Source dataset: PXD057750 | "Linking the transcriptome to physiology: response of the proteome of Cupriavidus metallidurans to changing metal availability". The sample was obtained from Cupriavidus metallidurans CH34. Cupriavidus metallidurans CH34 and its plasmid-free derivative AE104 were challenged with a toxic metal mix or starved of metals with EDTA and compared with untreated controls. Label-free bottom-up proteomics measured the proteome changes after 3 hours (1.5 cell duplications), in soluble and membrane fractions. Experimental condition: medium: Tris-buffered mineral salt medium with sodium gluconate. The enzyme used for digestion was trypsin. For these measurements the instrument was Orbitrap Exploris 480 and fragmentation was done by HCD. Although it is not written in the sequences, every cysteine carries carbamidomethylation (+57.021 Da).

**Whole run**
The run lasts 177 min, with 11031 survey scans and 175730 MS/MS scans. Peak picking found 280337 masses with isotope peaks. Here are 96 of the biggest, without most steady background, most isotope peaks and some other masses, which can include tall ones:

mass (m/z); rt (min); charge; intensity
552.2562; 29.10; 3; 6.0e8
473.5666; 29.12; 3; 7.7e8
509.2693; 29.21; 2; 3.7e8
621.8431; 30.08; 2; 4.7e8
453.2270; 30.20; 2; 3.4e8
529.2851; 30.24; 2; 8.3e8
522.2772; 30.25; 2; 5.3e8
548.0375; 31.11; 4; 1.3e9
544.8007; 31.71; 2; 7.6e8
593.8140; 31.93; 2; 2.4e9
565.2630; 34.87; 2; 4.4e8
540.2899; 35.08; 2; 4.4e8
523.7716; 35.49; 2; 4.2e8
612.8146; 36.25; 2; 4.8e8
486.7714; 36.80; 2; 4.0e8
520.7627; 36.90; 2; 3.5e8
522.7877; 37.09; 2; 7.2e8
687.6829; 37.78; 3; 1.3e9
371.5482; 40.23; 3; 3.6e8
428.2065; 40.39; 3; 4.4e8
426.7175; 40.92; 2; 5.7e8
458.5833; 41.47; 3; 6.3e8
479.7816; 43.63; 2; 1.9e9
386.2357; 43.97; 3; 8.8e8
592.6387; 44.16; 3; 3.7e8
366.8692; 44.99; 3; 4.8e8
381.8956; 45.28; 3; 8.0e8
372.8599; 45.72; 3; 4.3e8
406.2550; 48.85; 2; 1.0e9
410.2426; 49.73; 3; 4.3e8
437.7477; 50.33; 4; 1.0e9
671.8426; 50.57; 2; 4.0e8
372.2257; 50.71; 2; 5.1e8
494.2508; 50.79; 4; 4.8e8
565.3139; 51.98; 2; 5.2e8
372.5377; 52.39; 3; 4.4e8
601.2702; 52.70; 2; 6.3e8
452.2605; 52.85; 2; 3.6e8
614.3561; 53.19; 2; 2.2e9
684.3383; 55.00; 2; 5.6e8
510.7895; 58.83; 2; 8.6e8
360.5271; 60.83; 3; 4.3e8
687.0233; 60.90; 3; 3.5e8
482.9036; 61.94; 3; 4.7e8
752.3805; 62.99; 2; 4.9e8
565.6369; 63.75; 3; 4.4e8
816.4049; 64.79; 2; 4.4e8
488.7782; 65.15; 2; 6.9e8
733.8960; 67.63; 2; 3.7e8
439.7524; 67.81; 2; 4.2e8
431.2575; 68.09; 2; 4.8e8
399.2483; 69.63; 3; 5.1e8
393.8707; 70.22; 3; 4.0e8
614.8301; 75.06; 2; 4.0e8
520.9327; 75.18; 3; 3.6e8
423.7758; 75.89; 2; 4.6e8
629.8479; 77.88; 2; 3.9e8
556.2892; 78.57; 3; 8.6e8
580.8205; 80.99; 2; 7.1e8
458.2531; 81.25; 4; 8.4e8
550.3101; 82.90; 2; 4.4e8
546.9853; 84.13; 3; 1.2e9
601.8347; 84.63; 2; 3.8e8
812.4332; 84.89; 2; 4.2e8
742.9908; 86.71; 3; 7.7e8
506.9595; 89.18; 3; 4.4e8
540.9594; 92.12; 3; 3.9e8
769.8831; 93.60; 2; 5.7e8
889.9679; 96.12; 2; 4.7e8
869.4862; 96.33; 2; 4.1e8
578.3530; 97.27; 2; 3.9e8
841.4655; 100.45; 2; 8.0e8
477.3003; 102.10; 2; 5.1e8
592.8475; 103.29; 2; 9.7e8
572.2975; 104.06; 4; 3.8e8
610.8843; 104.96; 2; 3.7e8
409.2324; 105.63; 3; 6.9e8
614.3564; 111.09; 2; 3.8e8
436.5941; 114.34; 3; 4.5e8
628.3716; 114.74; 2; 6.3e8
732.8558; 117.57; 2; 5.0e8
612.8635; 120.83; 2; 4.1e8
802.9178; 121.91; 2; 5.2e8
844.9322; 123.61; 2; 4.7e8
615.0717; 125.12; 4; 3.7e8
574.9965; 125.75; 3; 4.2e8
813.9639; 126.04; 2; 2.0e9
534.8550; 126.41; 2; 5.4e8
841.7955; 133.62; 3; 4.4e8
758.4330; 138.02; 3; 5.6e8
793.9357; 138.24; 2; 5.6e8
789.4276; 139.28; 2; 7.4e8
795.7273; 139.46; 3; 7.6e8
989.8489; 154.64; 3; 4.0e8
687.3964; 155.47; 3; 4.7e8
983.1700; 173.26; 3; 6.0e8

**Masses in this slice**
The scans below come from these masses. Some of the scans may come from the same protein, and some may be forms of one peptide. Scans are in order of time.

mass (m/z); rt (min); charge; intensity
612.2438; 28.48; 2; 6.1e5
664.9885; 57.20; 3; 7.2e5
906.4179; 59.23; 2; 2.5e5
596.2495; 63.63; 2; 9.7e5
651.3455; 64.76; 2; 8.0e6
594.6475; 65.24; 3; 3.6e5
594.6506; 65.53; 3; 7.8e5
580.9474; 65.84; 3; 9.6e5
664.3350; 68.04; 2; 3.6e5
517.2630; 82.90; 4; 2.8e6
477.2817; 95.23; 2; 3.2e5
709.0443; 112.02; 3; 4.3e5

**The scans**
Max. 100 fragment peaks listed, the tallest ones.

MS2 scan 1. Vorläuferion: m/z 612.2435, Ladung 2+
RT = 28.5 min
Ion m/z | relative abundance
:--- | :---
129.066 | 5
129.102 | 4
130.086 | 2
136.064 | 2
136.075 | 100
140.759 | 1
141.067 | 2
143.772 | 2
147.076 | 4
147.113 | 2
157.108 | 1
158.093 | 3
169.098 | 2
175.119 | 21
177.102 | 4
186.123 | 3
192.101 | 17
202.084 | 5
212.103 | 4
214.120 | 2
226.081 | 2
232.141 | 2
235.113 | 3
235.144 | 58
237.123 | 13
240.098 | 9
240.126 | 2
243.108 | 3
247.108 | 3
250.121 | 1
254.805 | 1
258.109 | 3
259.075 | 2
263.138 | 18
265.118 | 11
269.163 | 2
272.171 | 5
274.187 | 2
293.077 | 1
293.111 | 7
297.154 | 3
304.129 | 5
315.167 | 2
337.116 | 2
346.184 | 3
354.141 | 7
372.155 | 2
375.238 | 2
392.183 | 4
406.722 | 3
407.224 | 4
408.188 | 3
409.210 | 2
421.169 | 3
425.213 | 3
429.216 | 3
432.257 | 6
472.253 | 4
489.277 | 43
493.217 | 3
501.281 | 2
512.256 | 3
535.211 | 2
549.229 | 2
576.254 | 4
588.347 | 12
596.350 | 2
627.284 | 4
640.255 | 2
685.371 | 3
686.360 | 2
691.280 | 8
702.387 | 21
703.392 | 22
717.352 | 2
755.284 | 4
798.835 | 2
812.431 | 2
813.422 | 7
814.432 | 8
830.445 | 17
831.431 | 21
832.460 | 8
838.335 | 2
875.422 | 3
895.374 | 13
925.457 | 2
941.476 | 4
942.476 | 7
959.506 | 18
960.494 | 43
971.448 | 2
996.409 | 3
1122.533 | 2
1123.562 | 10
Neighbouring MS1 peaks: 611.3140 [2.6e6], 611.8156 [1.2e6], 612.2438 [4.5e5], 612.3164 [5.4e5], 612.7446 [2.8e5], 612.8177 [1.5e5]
Peak identities: 175.12 is y1 +R | 346.18 is y3 +GN | 493.22 is y4 +M(ox) | 640.26 is y5 +M(ox) | 755.28 is y6 +D | 265.12 is b2 +YT | 157.11 is y1-H2O | 158.09 is y1-NH3 | 576.25 is y5-CH4SO | 691.28 is y6-CH4SO | 895.37 is y8-CH4SO | 247.11 is b2-H2O | 304.13 is b3-H2O | 237.12 is a2 | 421.17 is internal TGFD | 136.08 is Imm-Y
Top candidate: YTGFDM(ox)M(ox)GNR (confident, 99%)
Protein: Peptide deformylase (dmf, Q1LNG4)
Probably co-isolated: VYEQNVGGTVR [z=2] - 263.14 is b2 | 274.19 is y2 | 375.24 is y3 | 392.18 is b3 | 432.26 is y4 | 489.28 is y5 | 588.35 is y6 | 702.39 is y7 | 830.45 is y8

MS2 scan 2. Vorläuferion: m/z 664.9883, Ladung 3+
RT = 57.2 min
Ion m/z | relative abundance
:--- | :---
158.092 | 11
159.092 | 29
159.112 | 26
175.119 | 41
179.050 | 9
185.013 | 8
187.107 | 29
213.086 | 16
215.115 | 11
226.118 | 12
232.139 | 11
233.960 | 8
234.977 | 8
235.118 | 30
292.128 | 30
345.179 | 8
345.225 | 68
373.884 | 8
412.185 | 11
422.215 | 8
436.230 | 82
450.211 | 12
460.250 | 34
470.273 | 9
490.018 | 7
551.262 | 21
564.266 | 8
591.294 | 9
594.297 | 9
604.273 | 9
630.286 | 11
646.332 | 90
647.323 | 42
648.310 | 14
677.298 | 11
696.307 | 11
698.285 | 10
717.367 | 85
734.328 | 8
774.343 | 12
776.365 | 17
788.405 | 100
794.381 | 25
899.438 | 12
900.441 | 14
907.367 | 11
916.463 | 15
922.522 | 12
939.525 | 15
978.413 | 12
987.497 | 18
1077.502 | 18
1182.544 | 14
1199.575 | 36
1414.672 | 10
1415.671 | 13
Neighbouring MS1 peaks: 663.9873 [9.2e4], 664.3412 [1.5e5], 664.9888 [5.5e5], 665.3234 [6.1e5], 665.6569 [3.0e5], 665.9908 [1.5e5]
Peak identities: 175.12 is y1 +R | 232.14 is y2 +G | 345.23 is y3 +L | 460.25 is y4 +D | 646.33 is y5 +W | 717.37 is y6 +A | 788.41 is y7 +A | 916.46 is y8 +Q | 987.50 is y9 +A | 1199.58 is y11 +PD | 1414.67 is y13 +SQ | 776.37 is y14²⁺ +H | 187.11 is b2 +VS | 345.18 is b4 +GT | 794.38 is b8 | 1077.50 is b11 +PDA | 158.09 is y1-NH3 | 215.12 is y2-NH3 | 899.44 is y8-NH3 | 1182.54 is y11-NH3 | 591.29 is y11-H2O²⁺ | 226.12 is b3-H2O | 648.31 is b7-H2O | 630.29 is b13-NH3²⁺ | 159.11 is a2 | 213.09 is internal PD | 235.12 is internal PH | 412.19 is internal QPDA | 450.21 is internal PHSQ | 159.09 is Imm-W | 1415.67 is y13 M+1
Top candidate: VSGTPHSQPDAQAAWDLGR (confident, 99%)
Protein: phospholipase C (plcN, Q1LFL7)

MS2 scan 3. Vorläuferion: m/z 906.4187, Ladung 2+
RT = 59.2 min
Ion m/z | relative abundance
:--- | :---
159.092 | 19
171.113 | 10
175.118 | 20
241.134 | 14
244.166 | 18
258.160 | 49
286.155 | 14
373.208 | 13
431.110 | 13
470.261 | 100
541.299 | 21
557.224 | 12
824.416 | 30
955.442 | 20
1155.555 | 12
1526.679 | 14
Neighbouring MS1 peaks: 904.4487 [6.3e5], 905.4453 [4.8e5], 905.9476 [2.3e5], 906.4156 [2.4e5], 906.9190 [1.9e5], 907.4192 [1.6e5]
Peak identities: 373.21 is y3 +PEK | 470.26 is y4 +P | 541.30 is y5 +A | 824.42 is y8 +GPE | 1526.68 is y15 | 286.16 is b2 +WV | 258.16 is a2 | 159.09 is Imm-W
Top candidate: WVGEGEAQMGPEAPPEK (probable, 90%)
Protein: DUF1579 domain-containing protein (Rmet_4125, Q1LFT4)

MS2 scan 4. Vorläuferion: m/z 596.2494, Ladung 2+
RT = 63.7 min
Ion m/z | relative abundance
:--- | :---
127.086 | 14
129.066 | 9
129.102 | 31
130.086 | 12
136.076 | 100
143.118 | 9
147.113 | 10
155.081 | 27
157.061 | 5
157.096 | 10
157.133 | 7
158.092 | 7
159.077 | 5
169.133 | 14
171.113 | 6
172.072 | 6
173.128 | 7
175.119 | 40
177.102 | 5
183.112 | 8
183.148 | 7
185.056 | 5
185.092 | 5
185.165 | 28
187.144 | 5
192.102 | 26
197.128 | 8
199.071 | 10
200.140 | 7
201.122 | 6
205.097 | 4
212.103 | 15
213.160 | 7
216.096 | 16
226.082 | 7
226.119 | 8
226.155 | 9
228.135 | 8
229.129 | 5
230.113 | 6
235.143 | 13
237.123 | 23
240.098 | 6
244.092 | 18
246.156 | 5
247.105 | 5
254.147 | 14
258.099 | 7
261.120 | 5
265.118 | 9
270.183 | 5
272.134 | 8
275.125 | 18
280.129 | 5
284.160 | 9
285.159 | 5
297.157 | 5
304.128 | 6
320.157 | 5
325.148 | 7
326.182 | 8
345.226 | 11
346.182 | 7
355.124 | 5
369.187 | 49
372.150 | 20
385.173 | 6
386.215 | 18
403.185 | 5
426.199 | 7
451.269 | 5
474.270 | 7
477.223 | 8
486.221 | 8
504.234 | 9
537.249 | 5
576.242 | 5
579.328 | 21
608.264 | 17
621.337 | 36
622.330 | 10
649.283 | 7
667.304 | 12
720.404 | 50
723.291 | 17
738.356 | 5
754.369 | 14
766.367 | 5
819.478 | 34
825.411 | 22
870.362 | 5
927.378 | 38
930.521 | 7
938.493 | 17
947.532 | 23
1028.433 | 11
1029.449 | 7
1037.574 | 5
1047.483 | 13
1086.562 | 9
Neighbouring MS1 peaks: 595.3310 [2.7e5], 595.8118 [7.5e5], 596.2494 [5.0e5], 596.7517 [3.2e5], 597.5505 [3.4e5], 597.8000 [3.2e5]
Against scan 1, the neutral mass is about 31.99 Da lighter. The peaks in common include scan 1's b2, y1 and y3. Shifted by that mass: that scan's y5 to 608.26, y6 to 723.29.
Peak identities: 175.12 is y1 +R | 346.18 is y3 +GN | 477.22 is y4 +M | 608.26 is y5 +M | 723.29 is y6 +D | 870.36 is y7 +F | 927.38 is y8 +G | 1028.43 is y9 +T | 265.12 is b2 +YT | 158.09 is y1-NH3 | 272.13 is y2-NH3 | 247.11 is b2-H2O | 304.13 is b3-H2O | 237.12 is a2 | 136.08 is Imm-Y
Top candidate: YTGFDMMGNR (confident, 99%)
Protein: Peptide deformylase (dmf, Q1LNG4)
Probably co-isolated: NEQVVFEVAR [z=2] - 244.09 is b2 | 246.16 is y2 | 345.23 is y3 | 372.15 is b3 | 474.27 is y4 | 621.34 is y5 | 720.40 is y6 | 947.53 is y8

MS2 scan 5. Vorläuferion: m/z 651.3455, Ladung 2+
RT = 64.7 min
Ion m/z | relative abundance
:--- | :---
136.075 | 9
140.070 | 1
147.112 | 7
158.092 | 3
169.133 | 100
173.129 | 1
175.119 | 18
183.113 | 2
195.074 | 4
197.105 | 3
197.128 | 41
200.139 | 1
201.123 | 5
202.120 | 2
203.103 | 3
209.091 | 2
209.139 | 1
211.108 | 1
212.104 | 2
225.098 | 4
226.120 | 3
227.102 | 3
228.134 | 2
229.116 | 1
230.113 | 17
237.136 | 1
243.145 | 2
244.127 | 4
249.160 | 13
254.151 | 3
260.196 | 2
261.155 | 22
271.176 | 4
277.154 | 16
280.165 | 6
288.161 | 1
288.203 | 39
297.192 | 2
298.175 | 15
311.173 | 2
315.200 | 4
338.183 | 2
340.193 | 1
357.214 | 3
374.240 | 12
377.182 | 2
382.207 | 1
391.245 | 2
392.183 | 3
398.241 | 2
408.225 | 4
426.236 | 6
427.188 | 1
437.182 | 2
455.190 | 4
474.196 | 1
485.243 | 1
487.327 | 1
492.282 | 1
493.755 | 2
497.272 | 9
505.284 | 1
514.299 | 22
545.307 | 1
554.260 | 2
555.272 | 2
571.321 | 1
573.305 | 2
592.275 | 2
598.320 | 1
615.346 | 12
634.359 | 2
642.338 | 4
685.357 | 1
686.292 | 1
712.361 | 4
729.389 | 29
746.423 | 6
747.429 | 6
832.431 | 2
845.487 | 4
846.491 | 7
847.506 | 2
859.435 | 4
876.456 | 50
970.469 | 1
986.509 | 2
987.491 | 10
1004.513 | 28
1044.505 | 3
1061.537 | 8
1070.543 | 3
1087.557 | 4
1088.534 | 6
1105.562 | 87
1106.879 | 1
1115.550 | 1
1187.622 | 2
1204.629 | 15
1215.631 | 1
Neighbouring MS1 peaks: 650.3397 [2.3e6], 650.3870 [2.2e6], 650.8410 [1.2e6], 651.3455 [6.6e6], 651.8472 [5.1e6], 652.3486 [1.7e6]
Peak identities: 175.12 is y1 +R | 288.20 is y2 +L | 514.30 is y4 +PE | 615.35 is y5 +T | 729.39 is y6 +N | 876.46 is y7 +F | 1004.51 is y8 +Q | 1105.56 is y9 +T | 1204.63 is y10 +V | 197.13 is b2 +PV | 298.18 is b3 +T | 426.24 is b4 +Q | 573.31 is b5 +F | 158.09 is y1-NH3 | 271.18 is y2-NH3 | 497.27 is y4-NH3 | 598.32 is y5-NH3 | 712.36 is y6-NH3 | 859.44 is y7-NH3 | 986.51 is y8-H2O | 987.49 is y8-NH3 | 493.76 is y8-H2O²⁺ | 1087.56 is y9-H2O | 1088.53 is y9-NH3 | 280.17 is b3-H2O | 408.23 is b4-H2O | 169.13 is a2 | 398.24 is a4 | 545.31 is a5 | 642.34 is p-H2O²⁺ | 173.13 is internal VT-CO | 183.11 is internal VT-H2O | 201.12 is internal VT | 202.12 is internal TQ-CO | 209.09 is internal PE-H2O | 212.10 is internal TQ-H2O | 227.10 is internal PE | 230.11 is internal TQ | 377.18 is internal TQF
Top candidate: PVTQFNTPELR (confident, 99%)
Protein: Peptide deformylase (dmf, Q1LNG4)

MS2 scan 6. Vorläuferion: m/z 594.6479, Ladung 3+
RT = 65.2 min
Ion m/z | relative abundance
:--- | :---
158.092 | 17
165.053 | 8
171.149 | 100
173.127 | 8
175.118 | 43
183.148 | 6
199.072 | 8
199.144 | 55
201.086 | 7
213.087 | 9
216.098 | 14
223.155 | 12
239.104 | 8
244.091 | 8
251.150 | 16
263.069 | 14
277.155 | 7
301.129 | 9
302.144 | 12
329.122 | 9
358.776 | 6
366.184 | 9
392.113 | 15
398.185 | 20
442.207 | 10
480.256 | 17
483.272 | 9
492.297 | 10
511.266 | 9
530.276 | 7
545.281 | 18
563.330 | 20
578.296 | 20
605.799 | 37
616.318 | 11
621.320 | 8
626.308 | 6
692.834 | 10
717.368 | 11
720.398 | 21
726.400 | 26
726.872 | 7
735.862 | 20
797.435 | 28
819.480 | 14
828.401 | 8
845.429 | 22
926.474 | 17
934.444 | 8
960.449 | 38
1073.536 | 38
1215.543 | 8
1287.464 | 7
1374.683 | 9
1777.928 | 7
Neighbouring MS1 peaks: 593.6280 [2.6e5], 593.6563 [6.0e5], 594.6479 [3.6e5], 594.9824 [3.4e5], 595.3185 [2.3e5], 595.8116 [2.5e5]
Peak identities: 175.12 is y1 +R | 545.28 is y5 | 616.32 is y6 +A | 717.37 is y7 +T | 845.43 is y8 +Q | 960.45 is y9 +D | 1073.54 is y10 +L | 605.80 is y11²⁺ +H | 735.86 is y13²⁺ +PY | 199.14 is b2 +VV | 158.09 is y1-NH3 | 828.40 is y8-NH3 | 171.15 is a2 | 223.16 is internal HL-CO | 251.15 is internal HL | 301.13 is internal YH | 398.19 is internal PYH | 511.27 is internal LPYH
Top candidate: VVLPYHLDQTAGNAQR (confident, 99%)
Protein: phospholipase C (plcN, Q1LFL7)
Probably co-isolated: M(ox)DEAYAAVFR [z=2] - 263.07 is b2 | 392.11 is b3 | 492.30 is y4 | 563.33 is y5 | 726.40 is y6 | 797.44 is y7 | 926.47 is y8

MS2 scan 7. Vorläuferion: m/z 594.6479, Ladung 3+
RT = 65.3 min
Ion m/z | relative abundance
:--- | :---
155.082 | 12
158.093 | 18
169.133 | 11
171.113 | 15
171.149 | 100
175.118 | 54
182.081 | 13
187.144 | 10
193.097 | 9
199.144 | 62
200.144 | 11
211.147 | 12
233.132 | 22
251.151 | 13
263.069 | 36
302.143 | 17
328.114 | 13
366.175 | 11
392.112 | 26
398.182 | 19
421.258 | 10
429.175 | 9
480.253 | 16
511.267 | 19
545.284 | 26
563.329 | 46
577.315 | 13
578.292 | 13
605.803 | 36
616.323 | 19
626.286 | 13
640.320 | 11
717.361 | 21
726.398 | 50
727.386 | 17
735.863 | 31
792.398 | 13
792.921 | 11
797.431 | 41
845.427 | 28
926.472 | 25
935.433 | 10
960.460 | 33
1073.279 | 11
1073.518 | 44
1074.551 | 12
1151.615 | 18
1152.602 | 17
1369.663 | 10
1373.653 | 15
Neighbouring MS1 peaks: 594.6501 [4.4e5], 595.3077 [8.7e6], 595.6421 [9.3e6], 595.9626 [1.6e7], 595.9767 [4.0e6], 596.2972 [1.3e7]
The same precursor as scan 6 and at about the same time. The peaks in common include scan 6's y5, y6, y7, y8, y9, y10, y11²⁺ and y13²⁺.
Peak identities: 175.12 is y1 +R | 545.28 is y5 | 616.32 is y6 +A | 717.36 is y7 +T | 845.43 is y8 +Q | 960.46 is y9 +D | 1073.52 is y10 +L | 605.80 is y11²⁺ +H | 1373.65 is y12 +Y | 735.86 is y13²⁺ +P | 792.40 is y14²⁺ +L | 199.14 is b2 +VV | 158.09 is y1-NH3 | 171.15 is a2 | 211.15 is internal LP | 251.15 is internal HL | 366.18 is internal HLD | 398.18 is internal PYH | 511.27 is internal LPYH
Top candidate: VVLPYHLDQTAGNAQR (confident, 99%)
Protein: phospholipase C (plcN, Q1LFL7)
Probably co-isolated: M(ox)DEAYAAVFR [z=2] - 263.07 is b2 | 392.11 is b3 | 421.26 is y3 | 563.33 is y5 | 726.40 is y6 | 797.43 is y7 | 926.47 is y8

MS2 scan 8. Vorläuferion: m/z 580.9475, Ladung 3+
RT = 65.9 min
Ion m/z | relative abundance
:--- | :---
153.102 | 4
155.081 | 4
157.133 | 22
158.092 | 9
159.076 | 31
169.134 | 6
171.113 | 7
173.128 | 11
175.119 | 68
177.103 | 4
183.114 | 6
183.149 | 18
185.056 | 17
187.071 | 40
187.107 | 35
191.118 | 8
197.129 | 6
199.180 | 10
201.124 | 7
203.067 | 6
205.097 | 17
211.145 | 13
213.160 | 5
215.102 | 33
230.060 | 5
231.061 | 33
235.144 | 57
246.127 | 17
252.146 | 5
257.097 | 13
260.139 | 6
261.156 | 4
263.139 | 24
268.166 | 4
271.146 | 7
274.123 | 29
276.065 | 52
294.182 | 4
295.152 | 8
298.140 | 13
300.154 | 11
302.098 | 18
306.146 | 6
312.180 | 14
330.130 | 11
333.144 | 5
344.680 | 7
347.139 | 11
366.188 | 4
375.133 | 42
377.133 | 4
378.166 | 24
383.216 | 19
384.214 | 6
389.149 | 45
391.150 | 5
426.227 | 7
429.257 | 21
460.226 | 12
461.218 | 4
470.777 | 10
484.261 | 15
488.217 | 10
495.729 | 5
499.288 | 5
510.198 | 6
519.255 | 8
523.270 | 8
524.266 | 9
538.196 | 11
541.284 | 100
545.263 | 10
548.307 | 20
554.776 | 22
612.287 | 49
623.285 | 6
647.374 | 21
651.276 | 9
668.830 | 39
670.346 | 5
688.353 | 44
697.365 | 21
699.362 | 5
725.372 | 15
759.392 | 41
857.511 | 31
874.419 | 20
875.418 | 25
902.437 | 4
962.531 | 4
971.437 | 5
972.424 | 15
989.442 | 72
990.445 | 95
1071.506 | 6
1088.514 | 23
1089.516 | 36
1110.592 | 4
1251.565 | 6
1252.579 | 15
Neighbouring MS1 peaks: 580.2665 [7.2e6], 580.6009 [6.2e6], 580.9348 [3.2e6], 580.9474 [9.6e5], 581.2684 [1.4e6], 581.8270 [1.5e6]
Peak identities: no assignments
Top candidate: no confident match

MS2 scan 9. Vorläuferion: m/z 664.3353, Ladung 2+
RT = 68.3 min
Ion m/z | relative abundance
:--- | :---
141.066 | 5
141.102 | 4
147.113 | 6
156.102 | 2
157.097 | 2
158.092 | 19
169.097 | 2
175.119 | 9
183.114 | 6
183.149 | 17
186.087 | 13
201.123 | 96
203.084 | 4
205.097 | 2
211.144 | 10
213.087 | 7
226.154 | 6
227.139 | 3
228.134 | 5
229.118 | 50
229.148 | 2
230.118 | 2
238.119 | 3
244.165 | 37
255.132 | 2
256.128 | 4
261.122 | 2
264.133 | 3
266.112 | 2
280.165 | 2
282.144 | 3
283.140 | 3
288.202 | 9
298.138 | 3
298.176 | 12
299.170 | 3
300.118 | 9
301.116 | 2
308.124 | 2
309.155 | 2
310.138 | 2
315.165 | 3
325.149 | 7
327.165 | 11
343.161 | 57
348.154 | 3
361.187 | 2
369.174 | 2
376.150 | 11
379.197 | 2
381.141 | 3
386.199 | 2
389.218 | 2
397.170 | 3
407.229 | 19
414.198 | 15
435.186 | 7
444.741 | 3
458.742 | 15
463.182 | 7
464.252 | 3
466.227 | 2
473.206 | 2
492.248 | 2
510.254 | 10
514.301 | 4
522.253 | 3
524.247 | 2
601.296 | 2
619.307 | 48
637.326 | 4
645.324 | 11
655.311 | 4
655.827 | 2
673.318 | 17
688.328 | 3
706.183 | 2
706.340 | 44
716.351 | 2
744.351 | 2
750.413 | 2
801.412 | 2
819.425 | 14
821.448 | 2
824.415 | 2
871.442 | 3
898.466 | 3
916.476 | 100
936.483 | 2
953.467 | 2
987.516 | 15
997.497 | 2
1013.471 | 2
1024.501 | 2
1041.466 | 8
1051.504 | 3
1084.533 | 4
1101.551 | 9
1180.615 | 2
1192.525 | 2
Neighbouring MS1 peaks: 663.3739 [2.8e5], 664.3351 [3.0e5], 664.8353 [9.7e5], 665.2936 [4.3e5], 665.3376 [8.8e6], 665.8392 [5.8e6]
Peak identities: 175.12 is y1 +R | 953.47 is y8 | 1024.50 is y9 +A | 205.10 is b2 +FG | 158.09 is y1-NH3 | 655.83 is p-NH3²⁺
Top candidate: FGVAETNISAYR (probable, 90%)
Protein: phospholipase C (plcN, Q1LFL7)

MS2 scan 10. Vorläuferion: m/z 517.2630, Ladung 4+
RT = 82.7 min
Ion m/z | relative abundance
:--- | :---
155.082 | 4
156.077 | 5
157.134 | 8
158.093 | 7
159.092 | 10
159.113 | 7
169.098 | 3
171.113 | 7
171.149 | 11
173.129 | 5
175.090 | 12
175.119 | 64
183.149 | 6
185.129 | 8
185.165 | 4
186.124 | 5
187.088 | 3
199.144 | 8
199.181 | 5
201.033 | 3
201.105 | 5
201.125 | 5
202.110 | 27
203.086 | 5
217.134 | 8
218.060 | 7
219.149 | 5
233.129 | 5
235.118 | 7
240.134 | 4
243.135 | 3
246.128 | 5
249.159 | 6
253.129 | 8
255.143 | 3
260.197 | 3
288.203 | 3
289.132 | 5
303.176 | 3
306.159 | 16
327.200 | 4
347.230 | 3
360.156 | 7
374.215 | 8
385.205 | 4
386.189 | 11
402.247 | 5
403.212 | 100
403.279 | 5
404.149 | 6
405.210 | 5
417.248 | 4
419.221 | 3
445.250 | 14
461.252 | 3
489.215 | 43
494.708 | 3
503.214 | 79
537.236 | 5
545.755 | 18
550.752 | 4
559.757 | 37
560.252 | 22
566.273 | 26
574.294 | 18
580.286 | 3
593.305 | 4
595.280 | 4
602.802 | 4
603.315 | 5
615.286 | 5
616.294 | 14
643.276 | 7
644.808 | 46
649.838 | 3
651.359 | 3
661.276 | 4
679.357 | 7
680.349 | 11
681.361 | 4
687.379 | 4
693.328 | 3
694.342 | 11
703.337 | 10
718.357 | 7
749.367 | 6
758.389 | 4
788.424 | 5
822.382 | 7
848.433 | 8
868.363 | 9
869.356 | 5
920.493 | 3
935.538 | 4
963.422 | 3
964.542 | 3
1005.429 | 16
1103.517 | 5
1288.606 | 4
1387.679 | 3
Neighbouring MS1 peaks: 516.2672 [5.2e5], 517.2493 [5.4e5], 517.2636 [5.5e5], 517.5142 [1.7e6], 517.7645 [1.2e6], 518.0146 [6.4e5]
Peak identities: 175.12 is y1 +R | 306.16 is y2 +M | 403.21 is y3 +P | 202.11 is y3²⁺ | 566.27 is y4 +Y | 679.36 is y5 +L | 199.14 is b2 +VV | 327.20 is b3 +Q | 593.31 is b5 +HE | 868.36 is b7 +CD | 1005.43 is b8 +H | 503.21 is b8²⁺ | 559.76 is b9²⁺ +L | 616.29 is b10²⁺ +I | 1288.61 is b11 +G | 644.81 is b11²⁺ | 1387.68 is b12 +V | 694.34 is b12²⁺ | 158.09 is y1-NH3 | 289.13 is y2-NH3 | 386.19 is y3-NH3 | 550.75 is b9-H2O²⁺ | 171.15 is a2 | 171.11 is internal IG
Top candidate: VVQHECDHLIGVLYPMR (confident, 99%)
Protein: Peptide deformylase (dmf, Q1LNG4)

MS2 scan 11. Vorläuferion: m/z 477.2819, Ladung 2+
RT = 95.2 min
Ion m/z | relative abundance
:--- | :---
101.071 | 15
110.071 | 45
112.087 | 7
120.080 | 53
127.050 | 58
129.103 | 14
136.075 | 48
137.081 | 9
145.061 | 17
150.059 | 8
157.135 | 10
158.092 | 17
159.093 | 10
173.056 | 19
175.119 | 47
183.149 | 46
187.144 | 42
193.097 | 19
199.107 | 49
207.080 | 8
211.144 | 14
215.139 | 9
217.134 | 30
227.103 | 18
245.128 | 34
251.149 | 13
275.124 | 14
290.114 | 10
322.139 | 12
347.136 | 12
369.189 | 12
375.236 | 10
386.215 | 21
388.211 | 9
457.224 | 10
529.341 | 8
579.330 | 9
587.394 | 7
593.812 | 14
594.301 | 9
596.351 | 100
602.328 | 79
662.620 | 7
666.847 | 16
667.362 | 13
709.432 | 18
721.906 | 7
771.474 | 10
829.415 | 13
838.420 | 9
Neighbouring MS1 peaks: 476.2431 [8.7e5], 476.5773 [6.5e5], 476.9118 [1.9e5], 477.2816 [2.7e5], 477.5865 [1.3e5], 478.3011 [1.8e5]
Peak identities: 175.12 is y1 +R | 386.22 is y4 +PGG | 596.35 is y6 +PL | 709.43 is y7 +I | 245.13 is b2 +FP | 158.09 is y1-NH3 | 369.19 is y4-NH3 | 579.33 is y6-NH3 | 217.13 is a2 | 112.09 is Imm-R-NH3 | 120.08 is Imm-F
Top candidate: FPIPLPGGR (likely, 75%)
Protein: phospholipase C (plcN, Q1LFL7), if the peptide is right

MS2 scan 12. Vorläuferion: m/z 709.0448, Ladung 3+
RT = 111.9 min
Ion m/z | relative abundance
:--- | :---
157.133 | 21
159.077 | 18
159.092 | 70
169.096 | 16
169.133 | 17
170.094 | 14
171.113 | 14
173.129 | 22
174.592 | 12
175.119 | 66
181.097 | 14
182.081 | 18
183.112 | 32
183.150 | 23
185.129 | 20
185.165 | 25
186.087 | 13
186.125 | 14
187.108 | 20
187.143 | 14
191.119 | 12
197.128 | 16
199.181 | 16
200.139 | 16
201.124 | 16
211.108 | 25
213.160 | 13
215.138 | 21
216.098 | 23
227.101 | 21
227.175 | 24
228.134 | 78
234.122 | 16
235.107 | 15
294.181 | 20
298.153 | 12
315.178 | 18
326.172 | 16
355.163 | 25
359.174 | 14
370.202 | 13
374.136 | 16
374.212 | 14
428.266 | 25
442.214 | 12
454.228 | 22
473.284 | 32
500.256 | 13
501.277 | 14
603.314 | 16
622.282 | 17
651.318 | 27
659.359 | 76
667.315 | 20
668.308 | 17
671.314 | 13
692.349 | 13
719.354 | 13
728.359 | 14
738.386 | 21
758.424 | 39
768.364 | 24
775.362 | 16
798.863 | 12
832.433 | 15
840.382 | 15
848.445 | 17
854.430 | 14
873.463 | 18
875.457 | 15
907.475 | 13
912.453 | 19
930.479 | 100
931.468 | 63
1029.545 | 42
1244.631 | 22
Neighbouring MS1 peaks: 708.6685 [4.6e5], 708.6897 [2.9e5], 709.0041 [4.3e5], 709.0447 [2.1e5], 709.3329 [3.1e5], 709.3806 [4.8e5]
Peak identities: 175.12 is y1 +R | 374.21 is y3 +QA | 473.28 is y4 +V | 659.36 is y5 +W | 758.42 is y6 +V | 873.46 is y7 +D | 930.48 is y8 +G | 1029.55 is y9 +V | 1244.63 is y11 +SQ | 315.18 is b2 +WK | 428.27 is b3 +I | 912.45 is y8-H2O | 298.15 is b2-NH3 | 931.47 is b16-H2O²⁺ | 355.16 is internal PEQ | 454.23 is internal PEQV | 159.09 is Imm-W
Top candidate: WKIPEQVSQVGDVWVQAR (confident, 99%)
Protein: DUF1579 domain-containing protein (Rmet_4125, Q1LFT4)

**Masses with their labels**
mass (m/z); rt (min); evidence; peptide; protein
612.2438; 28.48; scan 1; YTGFDM(ox)M(ox)GNR; dmf
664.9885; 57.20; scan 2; VSGTPHSQPDAQAAWDLGR; plcN
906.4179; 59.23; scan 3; WVGEGEAQMGPEAPPEK; DUF1579 domain-containing protein (Q1LFT4)
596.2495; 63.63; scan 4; YTGFDMMGNR; dmf
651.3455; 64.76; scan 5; PVTQFNTPELR; dmf
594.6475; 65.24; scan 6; VVLPYHLDQTAGNAQR; plcN
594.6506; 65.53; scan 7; VVLPYHLDQTAGNAQR; plcN
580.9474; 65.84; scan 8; unknown; -
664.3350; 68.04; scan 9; FGVAETNISAYR; plcN
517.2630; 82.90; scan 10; VVQHECDHLIGVLYPMR; dmf
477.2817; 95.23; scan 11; FPIPLPGGR (uncertain); plcN, if the peptide is right
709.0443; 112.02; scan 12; WKIPEQVSQVGDVWVQAR; DUF1579 domain-containing protein (Q1LFT4)

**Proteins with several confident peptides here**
- Scans 1, 4, 5 and 10: 3 peptides of Peptide deformylase (dmf, Q1LNG4). These scans cover residues 19-29, 117-126 and 138-154 of its 177 residues.
- Scans 2, 6, 7 and 9: 3 peptides of phospholipase C (plcN, Q1LFL7). These scans cover residues 101-135 and 442-453 of its 714 residues. Scan 11 may belong here too.
- Scans 3 and 12: 2 peptides of DUF1579 domain-containing protein (Rmet_4125, Q1LFT4). These scans cover residues 19-53 of its 165 residues.